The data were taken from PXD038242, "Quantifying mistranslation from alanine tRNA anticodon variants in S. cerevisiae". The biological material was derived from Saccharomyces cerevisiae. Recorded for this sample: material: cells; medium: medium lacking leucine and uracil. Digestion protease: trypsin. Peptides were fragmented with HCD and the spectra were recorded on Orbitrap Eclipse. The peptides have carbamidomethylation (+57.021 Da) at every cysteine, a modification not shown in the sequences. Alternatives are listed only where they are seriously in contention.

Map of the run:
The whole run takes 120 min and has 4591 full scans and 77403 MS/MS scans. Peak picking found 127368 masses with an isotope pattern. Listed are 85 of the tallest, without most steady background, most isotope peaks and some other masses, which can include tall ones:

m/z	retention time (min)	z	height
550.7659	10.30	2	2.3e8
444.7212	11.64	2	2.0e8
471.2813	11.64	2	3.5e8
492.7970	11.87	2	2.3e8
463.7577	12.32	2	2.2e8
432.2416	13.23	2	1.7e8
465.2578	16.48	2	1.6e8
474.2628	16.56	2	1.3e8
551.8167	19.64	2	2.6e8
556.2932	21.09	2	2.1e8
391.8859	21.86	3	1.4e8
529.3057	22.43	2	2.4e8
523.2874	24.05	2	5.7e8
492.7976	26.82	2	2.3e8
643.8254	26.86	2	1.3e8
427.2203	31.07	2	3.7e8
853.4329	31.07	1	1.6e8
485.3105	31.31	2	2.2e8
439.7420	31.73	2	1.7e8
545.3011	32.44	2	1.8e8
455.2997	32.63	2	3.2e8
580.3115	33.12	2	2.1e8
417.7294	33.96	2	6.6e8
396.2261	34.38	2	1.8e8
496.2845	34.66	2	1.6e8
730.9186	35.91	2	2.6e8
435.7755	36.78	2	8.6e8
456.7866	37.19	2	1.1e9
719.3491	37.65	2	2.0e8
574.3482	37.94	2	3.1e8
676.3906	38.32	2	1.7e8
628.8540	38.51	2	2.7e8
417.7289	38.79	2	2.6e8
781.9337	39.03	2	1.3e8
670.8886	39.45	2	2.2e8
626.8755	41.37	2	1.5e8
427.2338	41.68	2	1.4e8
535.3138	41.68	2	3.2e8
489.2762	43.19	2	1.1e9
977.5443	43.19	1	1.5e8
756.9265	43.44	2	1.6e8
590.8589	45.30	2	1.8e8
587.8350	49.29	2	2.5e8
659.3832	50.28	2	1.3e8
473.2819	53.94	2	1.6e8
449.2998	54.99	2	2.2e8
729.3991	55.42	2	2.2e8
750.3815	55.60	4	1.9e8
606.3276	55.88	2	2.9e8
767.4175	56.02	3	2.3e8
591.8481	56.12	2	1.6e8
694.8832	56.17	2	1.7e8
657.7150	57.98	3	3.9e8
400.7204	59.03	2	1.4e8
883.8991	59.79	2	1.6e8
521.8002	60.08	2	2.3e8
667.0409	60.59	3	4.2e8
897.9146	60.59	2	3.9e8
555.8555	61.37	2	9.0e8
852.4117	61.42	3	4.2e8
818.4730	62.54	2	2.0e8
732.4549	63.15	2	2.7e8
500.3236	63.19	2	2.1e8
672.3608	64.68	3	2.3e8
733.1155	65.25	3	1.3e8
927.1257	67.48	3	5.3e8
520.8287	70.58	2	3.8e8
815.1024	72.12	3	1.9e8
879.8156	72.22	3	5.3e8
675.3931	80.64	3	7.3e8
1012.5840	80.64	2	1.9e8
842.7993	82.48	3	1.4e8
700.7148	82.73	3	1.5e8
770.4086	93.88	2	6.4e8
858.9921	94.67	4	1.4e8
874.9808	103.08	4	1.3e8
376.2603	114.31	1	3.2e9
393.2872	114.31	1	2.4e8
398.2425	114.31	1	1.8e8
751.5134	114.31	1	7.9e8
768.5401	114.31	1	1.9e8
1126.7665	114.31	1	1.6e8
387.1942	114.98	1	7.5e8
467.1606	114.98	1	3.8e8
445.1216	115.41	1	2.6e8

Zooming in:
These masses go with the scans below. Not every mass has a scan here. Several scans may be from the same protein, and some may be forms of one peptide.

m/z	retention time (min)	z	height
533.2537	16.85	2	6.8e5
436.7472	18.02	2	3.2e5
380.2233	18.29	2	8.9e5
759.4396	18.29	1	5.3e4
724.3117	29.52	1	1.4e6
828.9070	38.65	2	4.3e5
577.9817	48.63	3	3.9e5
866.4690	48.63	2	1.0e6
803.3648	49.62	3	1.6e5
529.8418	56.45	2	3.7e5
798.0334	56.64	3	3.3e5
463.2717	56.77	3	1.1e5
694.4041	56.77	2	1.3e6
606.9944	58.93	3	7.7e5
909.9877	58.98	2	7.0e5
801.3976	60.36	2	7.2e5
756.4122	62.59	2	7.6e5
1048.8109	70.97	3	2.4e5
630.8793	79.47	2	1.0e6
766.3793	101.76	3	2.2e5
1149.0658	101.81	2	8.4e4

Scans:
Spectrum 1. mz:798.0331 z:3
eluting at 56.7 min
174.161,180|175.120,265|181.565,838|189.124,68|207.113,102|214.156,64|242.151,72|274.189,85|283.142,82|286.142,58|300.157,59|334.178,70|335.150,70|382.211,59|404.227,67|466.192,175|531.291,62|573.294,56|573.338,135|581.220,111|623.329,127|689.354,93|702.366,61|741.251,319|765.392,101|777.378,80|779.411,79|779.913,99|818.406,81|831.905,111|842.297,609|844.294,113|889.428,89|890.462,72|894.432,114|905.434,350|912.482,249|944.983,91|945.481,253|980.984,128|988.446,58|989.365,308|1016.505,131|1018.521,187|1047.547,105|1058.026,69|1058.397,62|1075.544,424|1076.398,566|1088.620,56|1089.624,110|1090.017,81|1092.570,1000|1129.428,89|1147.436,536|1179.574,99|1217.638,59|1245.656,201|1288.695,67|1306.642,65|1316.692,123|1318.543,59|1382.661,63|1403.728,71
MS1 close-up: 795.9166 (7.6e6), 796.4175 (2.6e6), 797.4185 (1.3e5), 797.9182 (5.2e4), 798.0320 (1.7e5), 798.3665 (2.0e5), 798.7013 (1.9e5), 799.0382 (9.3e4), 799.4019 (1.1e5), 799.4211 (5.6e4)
Annotation:
175.120 y1
214.156 K[+42.0106]A-CO internal
242.151 K[+42.0106]A internal
334.178 YK[+42.0106] internal
335.150 y2
466.192 y3
581.220 y4
623.329 b10^2
702.366 b12^2
741.251 y5
842.297 y6
912.482 b8
988.446 y15^2
989.365 y7
1047.547 a9
1058.397 y8-H2O
1075.544 b9
1076.398 y8
1129.428 y9-H2O
1147.436 y9
1245.656 b10
1288.695 a11
1316.692 b11
1403.728 b12
Match: TSEVRPELYK[+42.0106]ASFTCDMCR
Est. probability: 0.99
Runners-up: none in contention
Source protein: DNA replication licensing factor MCM6 (MCM6, P53091)

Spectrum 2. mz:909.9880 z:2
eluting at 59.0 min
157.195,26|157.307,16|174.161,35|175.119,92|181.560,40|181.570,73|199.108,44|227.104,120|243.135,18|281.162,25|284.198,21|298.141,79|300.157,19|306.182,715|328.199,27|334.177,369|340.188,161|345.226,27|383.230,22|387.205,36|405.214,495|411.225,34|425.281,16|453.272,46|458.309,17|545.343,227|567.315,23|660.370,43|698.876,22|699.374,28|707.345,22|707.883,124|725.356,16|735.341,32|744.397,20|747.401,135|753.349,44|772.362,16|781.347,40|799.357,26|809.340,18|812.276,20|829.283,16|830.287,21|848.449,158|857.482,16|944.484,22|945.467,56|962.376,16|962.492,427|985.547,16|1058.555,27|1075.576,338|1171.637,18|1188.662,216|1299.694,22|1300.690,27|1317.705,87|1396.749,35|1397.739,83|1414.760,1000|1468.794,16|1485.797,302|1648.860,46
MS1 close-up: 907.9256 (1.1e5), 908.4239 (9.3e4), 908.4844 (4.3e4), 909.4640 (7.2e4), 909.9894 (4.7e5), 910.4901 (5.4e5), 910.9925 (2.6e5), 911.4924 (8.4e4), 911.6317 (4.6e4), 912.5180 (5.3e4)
Annotation:
175.119 y1
199.108 PE-CO internal
227.104 PE internal
243.135 EL internal
284.198 LK[+42.0106] internal
298.141 APE internal
306.182 a2
328.199 y2-NH3
334.177 b2
340.188 PEL internal
345.226 y2
387.205 b3-H2O
405.214 b3
411.225 APEL internal
453.272 PELL internal
458.309 y3
545.343 y4
567.315 PELLN internal
660.370 y5
698.876 y12-H2O^2
699.374 y12-NH3^2
707.883 y12^2
744.397 b6
747.401 y6
848.449 y7
857.482 b7
944.484 y8-H2O
945.467 y8-NH3
962.492 y8
1058.555 y9-NH3
1075.576 y9
1171.637 y10-NH3
1188.662 y10
1299.694 y11-H2O
1300.690 y11-NH3
1317.705 y11
1396.749 y12-H2O
1397.739 y12-NH3
1414.760 y12
1485.797 y13
1648.860 y14
Match: K[+42.0106]YAPELLNTSDSLK[+42.0106]R
Est. probability: 0.90
Runners-up: none in contention
Source protein: DNA replication licensing factor MCM6 (MCM6, P53091)

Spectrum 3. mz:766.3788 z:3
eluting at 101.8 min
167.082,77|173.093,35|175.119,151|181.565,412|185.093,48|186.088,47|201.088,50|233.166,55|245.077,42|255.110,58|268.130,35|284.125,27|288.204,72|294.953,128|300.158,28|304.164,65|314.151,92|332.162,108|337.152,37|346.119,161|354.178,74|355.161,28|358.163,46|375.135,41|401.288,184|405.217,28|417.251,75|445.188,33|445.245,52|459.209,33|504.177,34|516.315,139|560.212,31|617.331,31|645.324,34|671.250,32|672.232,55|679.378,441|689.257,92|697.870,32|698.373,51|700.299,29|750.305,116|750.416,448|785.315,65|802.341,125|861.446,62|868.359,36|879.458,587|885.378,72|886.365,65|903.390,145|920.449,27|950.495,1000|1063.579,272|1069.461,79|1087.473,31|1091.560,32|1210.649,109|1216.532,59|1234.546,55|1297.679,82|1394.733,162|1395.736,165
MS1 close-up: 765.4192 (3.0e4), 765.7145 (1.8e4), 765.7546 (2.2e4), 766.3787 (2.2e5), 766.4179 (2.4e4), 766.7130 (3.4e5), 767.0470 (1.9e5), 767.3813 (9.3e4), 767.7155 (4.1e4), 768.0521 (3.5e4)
Annotation:
167.082 PS-H2O internal
173.093 AE-CO internal
175.119 y1
185.093 PS internal
186.088 b2
201.088 AE internal
245.077 DE internal
288.204 y2
314.151 PSF-H2O internal
332.162 PSF internal
346.119 b3
358.163 DEI internal
375.135 CVD internal
401.288 y3
445.188 b4
445.245 PSFI internal
459.209 DEIT internal
504.177 CVDE internal
516.315 y4
560.212 b5
645.324 PSFIAE internal
671.250 b6-H2O
672.232 b6-NH3
679.378 y5
689.257 b6
697.870 y12^2
698.373 y12^2 13C
750.416 y6
785.315 b7-NH3
802.341 b7
861.446 y7-H2O
879.458 y7
885.378 b8-H2O
886.365 b8-NH3
903.390 b8
950.495 y8
1063.579 y9
1069.461 b10-H2O
1087.473 b10
1210.649 y10
1216.532 b11-H2O
1234.546 b11
1297.679 y11
1394.733 y12
1395.736 y12 13C
Match: ANCVDEITPSFIAEAYDLLR
Est. probability: 0.99
Runners-up: none in contention
Source protein: DNA replication licensing factor MCM6 (MCM6, P53091)

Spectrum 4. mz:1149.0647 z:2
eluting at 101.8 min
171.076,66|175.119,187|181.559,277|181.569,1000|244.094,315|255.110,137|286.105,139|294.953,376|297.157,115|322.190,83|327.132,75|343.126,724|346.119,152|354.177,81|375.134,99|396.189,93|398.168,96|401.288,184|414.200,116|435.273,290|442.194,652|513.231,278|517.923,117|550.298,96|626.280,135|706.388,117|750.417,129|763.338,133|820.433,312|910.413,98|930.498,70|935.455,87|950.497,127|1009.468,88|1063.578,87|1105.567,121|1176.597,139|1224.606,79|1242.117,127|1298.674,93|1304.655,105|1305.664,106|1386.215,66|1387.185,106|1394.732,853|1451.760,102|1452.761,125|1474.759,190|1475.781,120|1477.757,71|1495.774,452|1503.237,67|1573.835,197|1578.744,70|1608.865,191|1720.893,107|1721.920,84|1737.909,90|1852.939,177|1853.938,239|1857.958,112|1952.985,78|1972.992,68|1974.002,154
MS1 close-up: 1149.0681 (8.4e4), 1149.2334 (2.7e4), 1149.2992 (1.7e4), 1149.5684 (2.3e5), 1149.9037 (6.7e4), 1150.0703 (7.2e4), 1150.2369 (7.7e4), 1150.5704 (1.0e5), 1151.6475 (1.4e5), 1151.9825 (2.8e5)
Same neutral mass as scan 3, in a different charge state and at about the same time. Recurring here: that scan's b3, y1, y3, y6, y8, y9 and y12.
Annotation:
175.119 y1
346.119 b3
375.134 CVD internal
401.288 y3
750.417 y6
950.497 y8
1063.578 y9
1394.732 y12
1495.774 y13
1608.865 y14
1720.893 y15-NH3
1737.909 y15
1852.939 y16
1853.938 y16 13C
Match: ANCVDEITPSFIAEAYDLLR
Est. probability: 0.99
Runners-up: none in contention
Source protein: DNA replication licensing factor MCM6 (MCM6, P53091)

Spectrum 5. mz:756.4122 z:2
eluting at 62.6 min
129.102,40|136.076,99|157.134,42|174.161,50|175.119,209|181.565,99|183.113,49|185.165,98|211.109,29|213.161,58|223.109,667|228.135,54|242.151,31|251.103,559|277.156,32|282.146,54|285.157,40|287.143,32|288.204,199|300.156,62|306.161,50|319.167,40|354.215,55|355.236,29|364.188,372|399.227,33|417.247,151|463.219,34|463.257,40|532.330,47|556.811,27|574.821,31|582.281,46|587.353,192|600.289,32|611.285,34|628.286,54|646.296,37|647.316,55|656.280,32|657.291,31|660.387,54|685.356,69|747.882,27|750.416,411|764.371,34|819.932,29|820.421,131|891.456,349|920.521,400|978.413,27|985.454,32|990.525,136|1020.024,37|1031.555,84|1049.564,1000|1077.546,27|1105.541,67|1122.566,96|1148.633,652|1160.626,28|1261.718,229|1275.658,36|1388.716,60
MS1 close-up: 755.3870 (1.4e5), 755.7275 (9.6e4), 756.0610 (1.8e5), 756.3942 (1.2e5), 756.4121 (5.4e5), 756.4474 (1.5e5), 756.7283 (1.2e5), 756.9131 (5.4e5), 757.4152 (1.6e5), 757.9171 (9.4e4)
Annotation:
136.076 Imm-Y
175.119 y1
185.165 LV-CO internal
213.161 LV internal
223.109 a2
251.103 b2
277.156 YL internal
282.146 EK[+42.0106]-H2O internal
288.204 y2
300.156 EK[+42.0106] internal
364.188 b3
399.227 VEK[+42.0106] internal
417.247 y3
463.219 EK[+42.0106]Y internal
463.257 b4
574.821 y8^2
587.353 y4
750.416 y5
920.521 y6
1031.555 y7-H2O
1049.564 y7
1148.633 y8
1261.718 y9
Match: SYLVEK[+42.0106]YK[+42.0106]ELR
Est. probability: 0.90
Runners-up: none in contention
Source protein: DNA replication licensing factor MCM6 (MCM6, P53091)

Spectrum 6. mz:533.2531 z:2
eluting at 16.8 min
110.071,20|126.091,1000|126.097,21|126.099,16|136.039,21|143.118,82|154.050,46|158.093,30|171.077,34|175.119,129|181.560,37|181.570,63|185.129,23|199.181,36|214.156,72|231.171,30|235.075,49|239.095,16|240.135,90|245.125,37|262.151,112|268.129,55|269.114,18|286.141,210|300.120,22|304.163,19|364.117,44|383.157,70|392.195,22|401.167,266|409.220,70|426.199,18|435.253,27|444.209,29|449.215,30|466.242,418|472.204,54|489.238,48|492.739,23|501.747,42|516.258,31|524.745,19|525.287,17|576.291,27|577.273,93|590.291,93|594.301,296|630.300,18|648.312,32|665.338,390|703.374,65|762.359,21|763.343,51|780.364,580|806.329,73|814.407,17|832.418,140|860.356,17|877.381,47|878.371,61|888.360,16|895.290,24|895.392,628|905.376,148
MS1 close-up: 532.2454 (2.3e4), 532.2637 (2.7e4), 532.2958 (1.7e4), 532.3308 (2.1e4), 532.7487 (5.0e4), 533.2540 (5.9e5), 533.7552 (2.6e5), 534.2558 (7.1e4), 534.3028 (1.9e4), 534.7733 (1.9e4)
Annotation:
126.091 Imm-K(ac)-NH3
143.118 a1
158.093 y1-NH3
175.119 y1
245.125 y2-NH3
262.151 y2
268.129 b2-H2O
269.114 b2-NH3
286.141 b2
383.157 b3-H2O
392.195 y3-NH3
401.167 b3
409.220 y3
444.209 a4
449.215 y4-NH3
466.242 y4
472.204 b4
576.291 y5-H2O
577.273 y5-NH3
594.301 y5
648.312 y6-NH3
665.338 y6
762.359 y7-H2O
763.343 y7-NH3
780.364 y7
877.381 y8-H2O
878.371 y8-NH3
895.392 y8
Match: K[+42.0106]DDAQGFSR
Est. probability: 0.90
Runners-up: [+42.0106]-KDDAQGFSR, 0.05
Source protein: DNA replication licensing factor MCM6 (MCM6, P53091)
Probable second peptide in the scan: SM[+15.9949]ELTANER (2+), giving b2 235.075, y2 304.163, b3 364.117, y5 590.291, y6 703.374, y7 832.418

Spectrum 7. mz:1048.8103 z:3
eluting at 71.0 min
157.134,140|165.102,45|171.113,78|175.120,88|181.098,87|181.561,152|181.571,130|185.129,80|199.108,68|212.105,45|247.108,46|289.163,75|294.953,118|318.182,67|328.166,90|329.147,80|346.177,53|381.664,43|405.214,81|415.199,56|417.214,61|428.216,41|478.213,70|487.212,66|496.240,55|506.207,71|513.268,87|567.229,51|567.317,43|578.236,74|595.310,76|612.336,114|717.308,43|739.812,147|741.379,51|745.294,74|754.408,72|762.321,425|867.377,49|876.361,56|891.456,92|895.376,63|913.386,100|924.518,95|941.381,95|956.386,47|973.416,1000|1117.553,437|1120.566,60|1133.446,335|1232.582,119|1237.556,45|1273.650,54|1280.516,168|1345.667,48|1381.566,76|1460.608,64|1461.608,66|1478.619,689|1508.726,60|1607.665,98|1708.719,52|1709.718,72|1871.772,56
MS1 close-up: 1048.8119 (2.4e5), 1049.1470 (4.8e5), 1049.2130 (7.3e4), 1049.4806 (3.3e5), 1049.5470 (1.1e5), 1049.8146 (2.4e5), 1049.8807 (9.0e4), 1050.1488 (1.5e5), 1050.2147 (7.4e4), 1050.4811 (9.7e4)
Annotation:
157.134 a2
171.113 PT-CO internal
175.120 y1
181.098 PT-H2O internal
185.129 b2
199.108 PT internal
212.105 PN internal
289.163 y2
318.182 FK[+42.0106] internal
328.166 PTF-H2O internal
329.147 VDN internal
346.177 PTF internal
381.664 y6^2
405.214 SFK[+42.0106] internal
428.216 VDNV internal
487.212 y8^2
496.240 b5-NH3
506.207 PTFC internal
513.268 b5
567.229 y9^2
578.236 y4
595.310 b6-NH3
612.336 b6
717.308 PTFCPN internal
739.812 y12^2
741.379 b7
745.294 y6-NH3
762.321 y6
876.361 y7
956.386 y8-NH3
973.416 y8
1133.446 y9
1273.650 b11
1280.516 y10
1381.566 y11
1460.608 y12-H2O
1461.608 y12-H2O 13C
1478.619 y12
1607.665 y13
1708.719 y14
1709.718 y14 13C
1871.772 y15
Match: AIVDNVEQSFK[+42.0106]YTEPTFCPNPSCENR
Est. probability: 0.99
Runners-up: none in contention
Source protein: DNA replication licensing factor MCM6 (MCM6, P53091)

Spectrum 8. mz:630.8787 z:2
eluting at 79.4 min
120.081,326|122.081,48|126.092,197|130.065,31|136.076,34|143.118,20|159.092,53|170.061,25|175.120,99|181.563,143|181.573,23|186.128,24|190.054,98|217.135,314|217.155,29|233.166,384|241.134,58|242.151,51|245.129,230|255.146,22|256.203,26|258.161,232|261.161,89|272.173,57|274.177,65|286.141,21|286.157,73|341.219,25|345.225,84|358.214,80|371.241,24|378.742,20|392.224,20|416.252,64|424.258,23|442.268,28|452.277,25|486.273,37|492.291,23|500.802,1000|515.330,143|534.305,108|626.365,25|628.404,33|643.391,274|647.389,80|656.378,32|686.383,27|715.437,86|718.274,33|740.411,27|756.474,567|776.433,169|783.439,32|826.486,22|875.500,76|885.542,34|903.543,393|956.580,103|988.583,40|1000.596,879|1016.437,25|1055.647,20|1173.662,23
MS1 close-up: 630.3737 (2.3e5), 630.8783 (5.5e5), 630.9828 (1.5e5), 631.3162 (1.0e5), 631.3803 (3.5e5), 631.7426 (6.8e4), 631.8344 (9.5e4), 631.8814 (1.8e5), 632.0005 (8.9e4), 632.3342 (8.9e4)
Annotation:
120.081 Imm-F
126.092 Imm-K(ac)-NH3
143.118 Imm-K(ac)
175.120 y1
217.135 PF-CO internal
233.166 a2
242.151 LQ internal
245.129 PF internal
261.161 b2
341.219 K[+42.0106]GL internal
345.225 y3
358.214 b3
378.742 y6^2
452.277 y7^2
486.273 PFLQ internal
492.291 y8-NH3^2
500.802 y8^2
515.330 y4
626.365 y5-NH3
643.391 y5
656.378 PFLQK[+42.0106] internal
756.474 y6
903.543 y7
1000.596 y8
Match: FLPFLQK[+42.0106]GLR
Est. probability: 0.99
Runners-up: none in contention
Source protein: DNA replication licensing factor MCM6 (MCM6, P53091)

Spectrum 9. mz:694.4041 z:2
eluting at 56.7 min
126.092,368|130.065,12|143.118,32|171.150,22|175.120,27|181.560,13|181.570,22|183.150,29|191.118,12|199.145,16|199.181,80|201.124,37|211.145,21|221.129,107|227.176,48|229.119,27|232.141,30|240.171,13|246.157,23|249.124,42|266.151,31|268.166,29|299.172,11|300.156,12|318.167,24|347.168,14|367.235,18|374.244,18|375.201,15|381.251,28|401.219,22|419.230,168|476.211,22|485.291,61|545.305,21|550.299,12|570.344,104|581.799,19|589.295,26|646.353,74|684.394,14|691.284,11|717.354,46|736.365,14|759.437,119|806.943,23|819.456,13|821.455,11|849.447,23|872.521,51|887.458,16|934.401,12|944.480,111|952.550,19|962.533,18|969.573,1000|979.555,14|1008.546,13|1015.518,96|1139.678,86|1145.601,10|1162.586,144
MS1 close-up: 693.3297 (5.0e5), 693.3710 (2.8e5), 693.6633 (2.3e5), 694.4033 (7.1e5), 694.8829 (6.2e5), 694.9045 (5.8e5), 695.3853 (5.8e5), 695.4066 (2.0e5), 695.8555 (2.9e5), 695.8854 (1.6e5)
Annotation:
126.092 Imm-K(ac)-NH3
143.118 Imm-K(ac)
175.120 y1
183.150 PI-CO internal
199.181 IL-CO internal
211.145 PI internal
221.129 a2
227.176 IL internal
240.171 K[+42.0106]P-CO internal
246.157 y2
249.124 b2
268.166 K[+42.0106]P internal
300.156 K[+42.0106]E internal
375.201 y3
381.251 K[+42.0106]PI internal
401.219 b3-H2O
419.230 b3
485.291 y8^2
545.305 y4
570.344 y9^2
646.353 y5
759.437 y6
872.521 y7
952.550 y8-NH3
969.573 y8
1139.678 y9
Match: TFK[+42.0106]PILTK[+42.0106]EAR
Est. probability: 0.90
Runners-up: none in contention
Source protein: DNA replication licensing factor MCM6 (MCM6, P53091)

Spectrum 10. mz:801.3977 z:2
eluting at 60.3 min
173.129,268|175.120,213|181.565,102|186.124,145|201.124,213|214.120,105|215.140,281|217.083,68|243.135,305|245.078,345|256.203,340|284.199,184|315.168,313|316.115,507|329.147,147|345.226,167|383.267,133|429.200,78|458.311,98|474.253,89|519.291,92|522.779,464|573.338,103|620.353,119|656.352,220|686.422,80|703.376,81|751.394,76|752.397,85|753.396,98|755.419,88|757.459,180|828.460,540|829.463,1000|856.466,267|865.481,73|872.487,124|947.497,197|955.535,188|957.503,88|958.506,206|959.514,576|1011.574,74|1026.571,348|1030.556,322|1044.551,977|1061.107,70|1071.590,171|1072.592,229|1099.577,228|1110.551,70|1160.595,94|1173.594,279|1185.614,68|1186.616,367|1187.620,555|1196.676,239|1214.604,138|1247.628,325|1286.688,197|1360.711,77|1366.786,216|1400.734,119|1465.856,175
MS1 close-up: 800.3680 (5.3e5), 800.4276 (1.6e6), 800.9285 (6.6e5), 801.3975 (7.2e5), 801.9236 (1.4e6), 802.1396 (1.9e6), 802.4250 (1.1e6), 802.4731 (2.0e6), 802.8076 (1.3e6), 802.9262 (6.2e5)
Annotation:
175.120 y1
217.083 a2
245.078 b2
316.115 b3
329.147 AEQ internal
429.200 b4
474.253 y8^2
522.779 y9^2
703.376 y6
947.497 y8
1044.551 y9
1173.594 y10
1286.688 y11
Match: DEAIEPPFSAEQLR
Est. probability: 0.99
Runners-up: none in contention
Source protein: DNA replication licensing factor MCM6 (MCM6, P53091)

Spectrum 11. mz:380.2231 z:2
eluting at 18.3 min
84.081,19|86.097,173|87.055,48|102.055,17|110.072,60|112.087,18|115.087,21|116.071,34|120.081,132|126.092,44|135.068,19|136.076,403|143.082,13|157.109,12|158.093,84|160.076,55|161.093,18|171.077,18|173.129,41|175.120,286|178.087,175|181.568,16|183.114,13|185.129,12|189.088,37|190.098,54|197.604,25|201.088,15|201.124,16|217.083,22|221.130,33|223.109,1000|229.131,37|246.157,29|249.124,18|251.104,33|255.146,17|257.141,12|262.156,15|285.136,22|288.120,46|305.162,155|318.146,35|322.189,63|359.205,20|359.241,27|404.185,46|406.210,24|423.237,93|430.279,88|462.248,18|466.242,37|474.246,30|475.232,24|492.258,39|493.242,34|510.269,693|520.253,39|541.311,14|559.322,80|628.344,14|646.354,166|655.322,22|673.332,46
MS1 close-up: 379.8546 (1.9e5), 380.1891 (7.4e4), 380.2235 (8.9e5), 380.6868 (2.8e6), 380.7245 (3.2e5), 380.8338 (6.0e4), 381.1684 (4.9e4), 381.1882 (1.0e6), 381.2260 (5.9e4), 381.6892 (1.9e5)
Annotation:
86.097 Imm-L/I
102.055 Imm-E
112.087 Imm-R-NH3
157.109 y1-H2O
158.093 y1-NH3
173.129 a2
175.120 y1
183.114 b2-H2O
201.124 b2
229.131 y2-NH3
246.157 y2
288.120 SEA internal
359.241 y3
430.279 y4
541.311 y5-H2O
559.322 y5
628.344 y6-H2O
646.354 y6
Match: LSEAIAR
Est. probability: 0.98
Runners-up: none in contention
Source protein: DNA replication licensing factor MCM6 (MCM6, P53091)

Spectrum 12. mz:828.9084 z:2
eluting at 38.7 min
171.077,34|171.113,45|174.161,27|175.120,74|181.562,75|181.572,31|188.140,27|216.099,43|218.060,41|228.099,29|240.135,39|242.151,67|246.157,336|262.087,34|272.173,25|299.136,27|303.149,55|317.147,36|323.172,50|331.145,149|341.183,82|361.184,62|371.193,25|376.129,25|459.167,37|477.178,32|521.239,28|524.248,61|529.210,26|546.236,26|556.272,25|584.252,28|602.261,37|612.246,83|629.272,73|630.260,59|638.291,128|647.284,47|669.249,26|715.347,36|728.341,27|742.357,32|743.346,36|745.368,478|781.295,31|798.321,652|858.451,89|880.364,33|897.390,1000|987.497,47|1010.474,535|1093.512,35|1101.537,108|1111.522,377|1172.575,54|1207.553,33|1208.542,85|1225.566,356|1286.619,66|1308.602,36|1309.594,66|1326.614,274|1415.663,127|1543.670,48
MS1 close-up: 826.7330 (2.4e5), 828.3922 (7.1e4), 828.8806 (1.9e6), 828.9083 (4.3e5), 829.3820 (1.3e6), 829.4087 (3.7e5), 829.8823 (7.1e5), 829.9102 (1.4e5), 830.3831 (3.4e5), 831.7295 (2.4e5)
Annotation:
175.120 y1
242.151 b2
272.173 y2
371.193 b3
556.272 b5
728.341 y7-NH3
745.368 y7
858.451 y8
987.497 y9
1093.512 b10-NH3
1101.537 y10
1172.575 y11
1286.619 y12
1415.663 y13
Match: IQENANEIPTGSMPR
Est. probability: 0.99
Runners-up: none in contention
Source protein: DNA replication licensing factor MCM6 (MCM6, P53091)

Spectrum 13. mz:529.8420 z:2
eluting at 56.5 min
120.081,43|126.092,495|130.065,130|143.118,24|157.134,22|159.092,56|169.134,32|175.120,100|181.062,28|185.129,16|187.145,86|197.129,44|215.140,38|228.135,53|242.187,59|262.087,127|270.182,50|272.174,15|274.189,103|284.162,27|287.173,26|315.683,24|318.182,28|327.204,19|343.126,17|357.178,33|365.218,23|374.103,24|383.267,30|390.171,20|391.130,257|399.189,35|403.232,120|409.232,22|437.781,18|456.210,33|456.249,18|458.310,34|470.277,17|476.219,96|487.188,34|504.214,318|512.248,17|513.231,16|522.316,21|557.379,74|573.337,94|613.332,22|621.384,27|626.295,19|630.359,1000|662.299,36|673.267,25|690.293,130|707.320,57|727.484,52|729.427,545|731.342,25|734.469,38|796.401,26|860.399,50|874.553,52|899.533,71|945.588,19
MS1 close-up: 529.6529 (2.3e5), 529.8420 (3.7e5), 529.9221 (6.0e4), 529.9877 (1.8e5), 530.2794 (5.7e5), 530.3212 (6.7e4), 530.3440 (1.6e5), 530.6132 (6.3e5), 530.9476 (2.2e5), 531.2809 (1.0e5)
Annotation:
120.081 Imm-F
126.092 Imm-K(ac)-NH3
143.118 Imm-K(ac)
157.134 a2
175.120 y1
185.129 b2
437.781 y6^2
458.310 y3
557.379 y4
727.484 y5
874.553 y6
945.588 y7
Match: LAFK[+42.0106]VIK[+42.0106]R
Est. probability: 0.40
Runners-up: none in contention
Source protein: DNA replication licensing factor MCM6 (MCM6, P53091), if the peptide is right

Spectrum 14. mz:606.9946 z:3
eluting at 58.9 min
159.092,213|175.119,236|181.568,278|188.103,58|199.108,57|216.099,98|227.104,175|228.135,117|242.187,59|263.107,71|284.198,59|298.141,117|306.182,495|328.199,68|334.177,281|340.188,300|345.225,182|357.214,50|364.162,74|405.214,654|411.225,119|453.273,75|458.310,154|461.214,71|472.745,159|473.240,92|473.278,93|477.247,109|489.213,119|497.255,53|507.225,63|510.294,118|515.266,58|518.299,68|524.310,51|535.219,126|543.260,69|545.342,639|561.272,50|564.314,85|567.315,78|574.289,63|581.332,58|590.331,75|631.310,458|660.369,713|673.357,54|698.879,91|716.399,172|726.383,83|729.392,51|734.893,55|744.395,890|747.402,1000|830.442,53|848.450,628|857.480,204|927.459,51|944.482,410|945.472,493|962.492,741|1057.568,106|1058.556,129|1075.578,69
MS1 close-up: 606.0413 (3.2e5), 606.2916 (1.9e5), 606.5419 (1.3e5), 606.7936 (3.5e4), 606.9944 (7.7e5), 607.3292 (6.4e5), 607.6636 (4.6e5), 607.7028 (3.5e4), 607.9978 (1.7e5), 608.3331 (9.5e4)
Same neutral mass as scan 2, at another charge and at about the same time. Shared peaks include that scan's y2, y3, y4, y5, y6, y7, y8 and y9.
Annotation:
175.119 y1
188.103 NT-CO internal
199.108 PE-CO internal
216.099 NT internal
227.104 PE internal
228.135 LN internal
284.198 LK[+42.0106] internal
298.141 APE internal
306.182 a2
328.199 y2-NH3
334.177 b2
340.188 PEL internal
345.225 y2
405.214 b3
411.225 APEL internal
453.273 PELL internal
458.310 y3
472.745 y8-H2O^2
473.240 y8-NH3^2
545.342 y4
567.315 PELLN internal
631.310 b5
660.369 y5
698.879 y12-H2O^2
716.399 a6
726.383 b6-H2O
729.392 y6-H2O
734.893 y13-NH3^2
744.395 b6
747.402 y6
830.442 y7-H2O
848.450 y7
857.480 b7
944.482 y8-H2O
945.472 y8-NH3
962.492 y8
1057.568 y9-H2O
1058.556 y9-NH3
1075.578 y9
Match: K[+42.0106]YAPELLNTSDSLK[+42.0106]R
Est. probability: 0.90
Runners-up: none in contention
Source protein: DNA replication licensing factor MCM6 (MCM6, P53091)

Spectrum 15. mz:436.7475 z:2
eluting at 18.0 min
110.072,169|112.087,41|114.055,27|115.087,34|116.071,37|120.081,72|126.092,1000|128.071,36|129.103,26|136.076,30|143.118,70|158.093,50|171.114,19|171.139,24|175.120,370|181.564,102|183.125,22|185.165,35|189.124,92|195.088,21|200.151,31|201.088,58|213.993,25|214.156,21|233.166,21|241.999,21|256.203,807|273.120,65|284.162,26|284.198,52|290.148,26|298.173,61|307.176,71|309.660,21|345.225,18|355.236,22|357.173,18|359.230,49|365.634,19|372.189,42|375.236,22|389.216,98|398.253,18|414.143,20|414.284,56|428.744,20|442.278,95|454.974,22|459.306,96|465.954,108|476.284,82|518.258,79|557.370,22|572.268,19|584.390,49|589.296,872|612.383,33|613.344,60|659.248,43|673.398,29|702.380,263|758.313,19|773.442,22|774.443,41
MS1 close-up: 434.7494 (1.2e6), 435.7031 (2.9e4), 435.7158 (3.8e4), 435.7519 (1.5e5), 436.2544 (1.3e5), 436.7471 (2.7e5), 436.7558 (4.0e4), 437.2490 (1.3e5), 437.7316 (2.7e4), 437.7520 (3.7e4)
Annotation:
112.087 Imm-R-NH3
126.092 Imm-K(ac)-NH3
143.118 a1
158.093 y1-NH3
175.120 y1
201.088 AE internal
256.203 a2
273.120 y2-NH3
284.198 b2
290.148 y2
355.236 b3
372.189 y3-NH3
389.216 y3
518.258 y4
572.268 y5-NH3
589.296 y5
702.380 y6
Match: K[+42.0106]IAEVDR
Est. probability: 0.98
Runners-up: none in contention
Source protein: DNA replication licensing factor MCM6 (MCM6, P53091)

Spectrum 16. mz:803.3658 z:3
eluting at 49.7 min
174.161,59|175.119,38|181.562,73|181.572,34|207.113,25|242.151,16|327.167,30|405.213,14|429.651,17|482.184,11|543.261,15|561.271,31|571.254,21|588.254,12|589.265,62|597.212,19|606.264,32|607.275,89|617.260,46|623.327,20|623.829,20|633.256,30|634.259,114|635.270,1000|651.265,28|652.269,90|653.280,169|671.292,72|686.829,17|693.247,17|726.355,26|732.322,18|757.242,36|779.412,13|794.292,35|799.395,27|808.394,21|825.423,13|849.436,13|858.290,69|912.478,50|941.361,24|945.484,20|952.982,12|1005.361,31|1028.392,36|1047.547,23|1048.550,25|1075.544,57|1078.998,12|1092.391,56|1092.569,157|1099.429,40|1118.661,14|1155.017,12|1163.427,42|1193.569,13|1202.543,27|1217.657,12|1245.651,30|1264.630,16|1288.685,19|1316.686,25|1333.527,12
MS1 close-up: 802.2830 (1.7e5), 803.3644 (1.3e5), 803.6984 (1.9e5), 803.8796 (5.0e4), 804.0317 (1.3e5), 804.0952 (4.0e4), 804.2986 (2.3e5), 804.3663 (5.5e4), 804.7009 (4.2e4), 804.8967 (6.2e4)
Relative to scan 1, the neutral mass is about 16.00 Da heavier. Recurring here: that scan's b8, b9, b10, b10^2, b11 and y1. Moved by the same mass: that scan's y3 to 482.184, y4 to 597.212, y5 to 757.242, y6 to 858.290, y7 to 1005.361.
Annotation:
175.119 y1
327.167 b6-NH3^2
429.651 y6^2
482.184 y3
597.212 y4
623.327 b10^2
623.829 b10^2 13C
693.247 y5-CH4SO
757.242 y5
794.292 y6-CH4SO
799.395 b7
858.290 y6
912.478 b8
941.361 y7-CH4SO
1005.361 y7
1028.392 y8-CH4SO
1047.547 a9
1048.550 a9 13C
1075.544 b9
1092.391 y8
1099.429 y9-CH4SO
1163.427 y9
1217.657 a10
1245.651 b10
1288.685 a11
1316.686 b11
1333.527 y10
Match: TSEVRPELYK[+42.0106]ASFTCDM[+15.9949]CR
Est. probability: 0.99
Runners-up: none in contention
Source protein: DNA replication licensing factor MCM6 (MCM6, P53091)

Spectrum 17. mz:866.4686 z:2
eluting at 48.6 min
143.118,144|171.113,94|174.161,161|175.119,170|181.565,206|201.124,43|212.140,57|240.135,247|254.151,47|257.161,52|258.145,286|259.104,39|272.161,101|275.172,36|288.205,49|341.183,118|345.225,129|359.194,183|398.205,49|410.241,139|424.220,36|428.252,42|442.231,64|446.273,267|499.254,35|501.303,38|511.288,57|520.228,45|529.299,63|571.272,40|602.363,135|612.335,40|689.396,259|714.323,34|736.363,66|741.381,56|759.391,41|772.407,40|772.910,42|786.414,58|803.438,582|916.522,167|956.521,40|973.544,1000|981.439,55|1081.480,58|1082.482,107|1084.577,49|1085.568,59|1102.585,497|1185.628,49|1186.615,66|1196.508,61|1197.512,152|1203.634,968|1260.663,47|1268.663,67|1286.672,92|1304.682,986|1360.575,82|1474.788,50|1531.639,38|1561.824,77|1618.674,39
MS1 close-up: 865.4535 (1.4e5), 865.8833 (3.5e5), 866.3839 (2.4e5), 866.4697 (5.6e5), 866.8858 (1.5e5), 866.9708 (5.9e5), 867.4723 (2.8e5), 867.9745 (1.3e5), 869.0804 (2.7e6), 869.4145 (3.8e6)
Annotation:
143.118 a2
171.113 b2
175.119 y1
201.124 IS internal
240.135 b3-H2O
254.151 K[+42.0106]T-H2O internal
258.145 b3
259.104 NSG internal
272.161 K[+42.0106]T internal
288.205 y2
341.183 SK[+42.0106]T-H2O internal
345.225 y3
359.194 SK[+42.0106]T internal
410.241 b4-H2O
428.252 b4
446.273 y4
501.303 a5
511.288 b5-H2O
529.299 b5
602.363 y6
612.335 b6-H2O
689.396 y7
741.381 b7-H2O
759.391 b7
772.407 y15-H2O^2
772.910 y15-H2O^2 13C
786.414 y8-NH3
803.438 y8
916.522 y9
956.521 y10-NH3
973.544 y10
1084.577 y11-H2O
1085.568 y11-NH3
1102.585 y11
1185.628 y12-H2O
1186.615 y12-NH3
1203.634 y12
1286.672 b13
1304.682 y13
1474.788 y14
1561.824 y15
Match: GISK[+42.0106]TTEGLNSGVTGLR
Est. probability: 0.99
Runners-up: none in contention
Source protein: DNA replication licensing factor MCM6 (MCM6, P53091)

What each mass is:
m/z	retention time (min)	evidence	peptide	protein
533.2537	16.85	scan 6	K[+42.0106]DDAQGFSR (site uncertain)	MCM6
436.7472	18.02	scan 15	K[+42.0106]IAEVDR	MCM6
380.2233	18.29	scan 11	LSEAIAR	MCM6
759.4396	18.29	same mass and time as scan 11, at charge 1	LSEAIAR	MCM6
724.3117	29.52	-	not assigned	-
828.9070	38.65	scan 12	IQENANEIPTGSMPR	MCM6
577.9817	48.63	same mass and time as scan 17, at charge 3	GISK[+42.0106]TTEGLNSGVTGLR	MCM6
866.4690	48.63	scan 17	GISK[+42.0106]TTEGLNSGVTGLR	MCM6
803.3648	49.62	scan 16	TSEVRPELYK[+42.0106]ASFTCDM[+15.9949]CR	MCM6
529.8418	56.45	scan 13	LAFK[+42.0106]VIK[+42.0106]R (only a guess)	MCM6, if the peptide is right
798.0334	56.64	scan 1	TSEVRPELYK[+42.0106]ASFTCDMCR	MCM6
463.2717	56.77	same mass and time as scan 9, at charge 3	TFK[+42.0106]PILTK[+42.0106]EAR	MCM6
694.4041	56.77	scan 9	TFK[+42.0106]PILTK[+42.0106]EAR	MCM6
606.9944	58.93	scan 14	K[+42.0106]YAPELLNTSDSLK[+42.0106]R	MCM6
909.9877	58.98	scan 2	K[+42.0106]YAPELLNTSDSLK[+42.0106]R	MCM6
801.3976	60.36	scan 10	DEAIEPPFSAEQLR	MCM6
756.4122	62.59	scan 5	SYLVEK[+42.0106]YK[+42.0106]ELR	MCM6
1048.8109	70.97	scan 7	AIVDNVEQSFK[+42.0106]YTEPTFCPNPSCENR	MCM6
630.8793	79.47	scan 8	FLPFLQK[+42.0106]GLR	MCM6
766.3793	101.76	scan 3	ANCVDEITPSFIAEAYDLLR	MCM6
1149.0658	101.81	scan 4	ANCVDEITPSFIAEAYDLLR	MCM6

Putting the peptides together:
- Scans 1, 2, 3, 4, 5, 6, 7, 8, 9, 10, 11, 12, 14, 15, 16 and 17: 13 peptides of DNA replication licensing factor MCM6 (MCM6, P53091). These scans cover residues 177-186, 191-205, 297-341, 361-375, 425-441, 739-752, 760-790, 806-832 and 919-925 of its 1017 residues. Scan 13 may belong here too.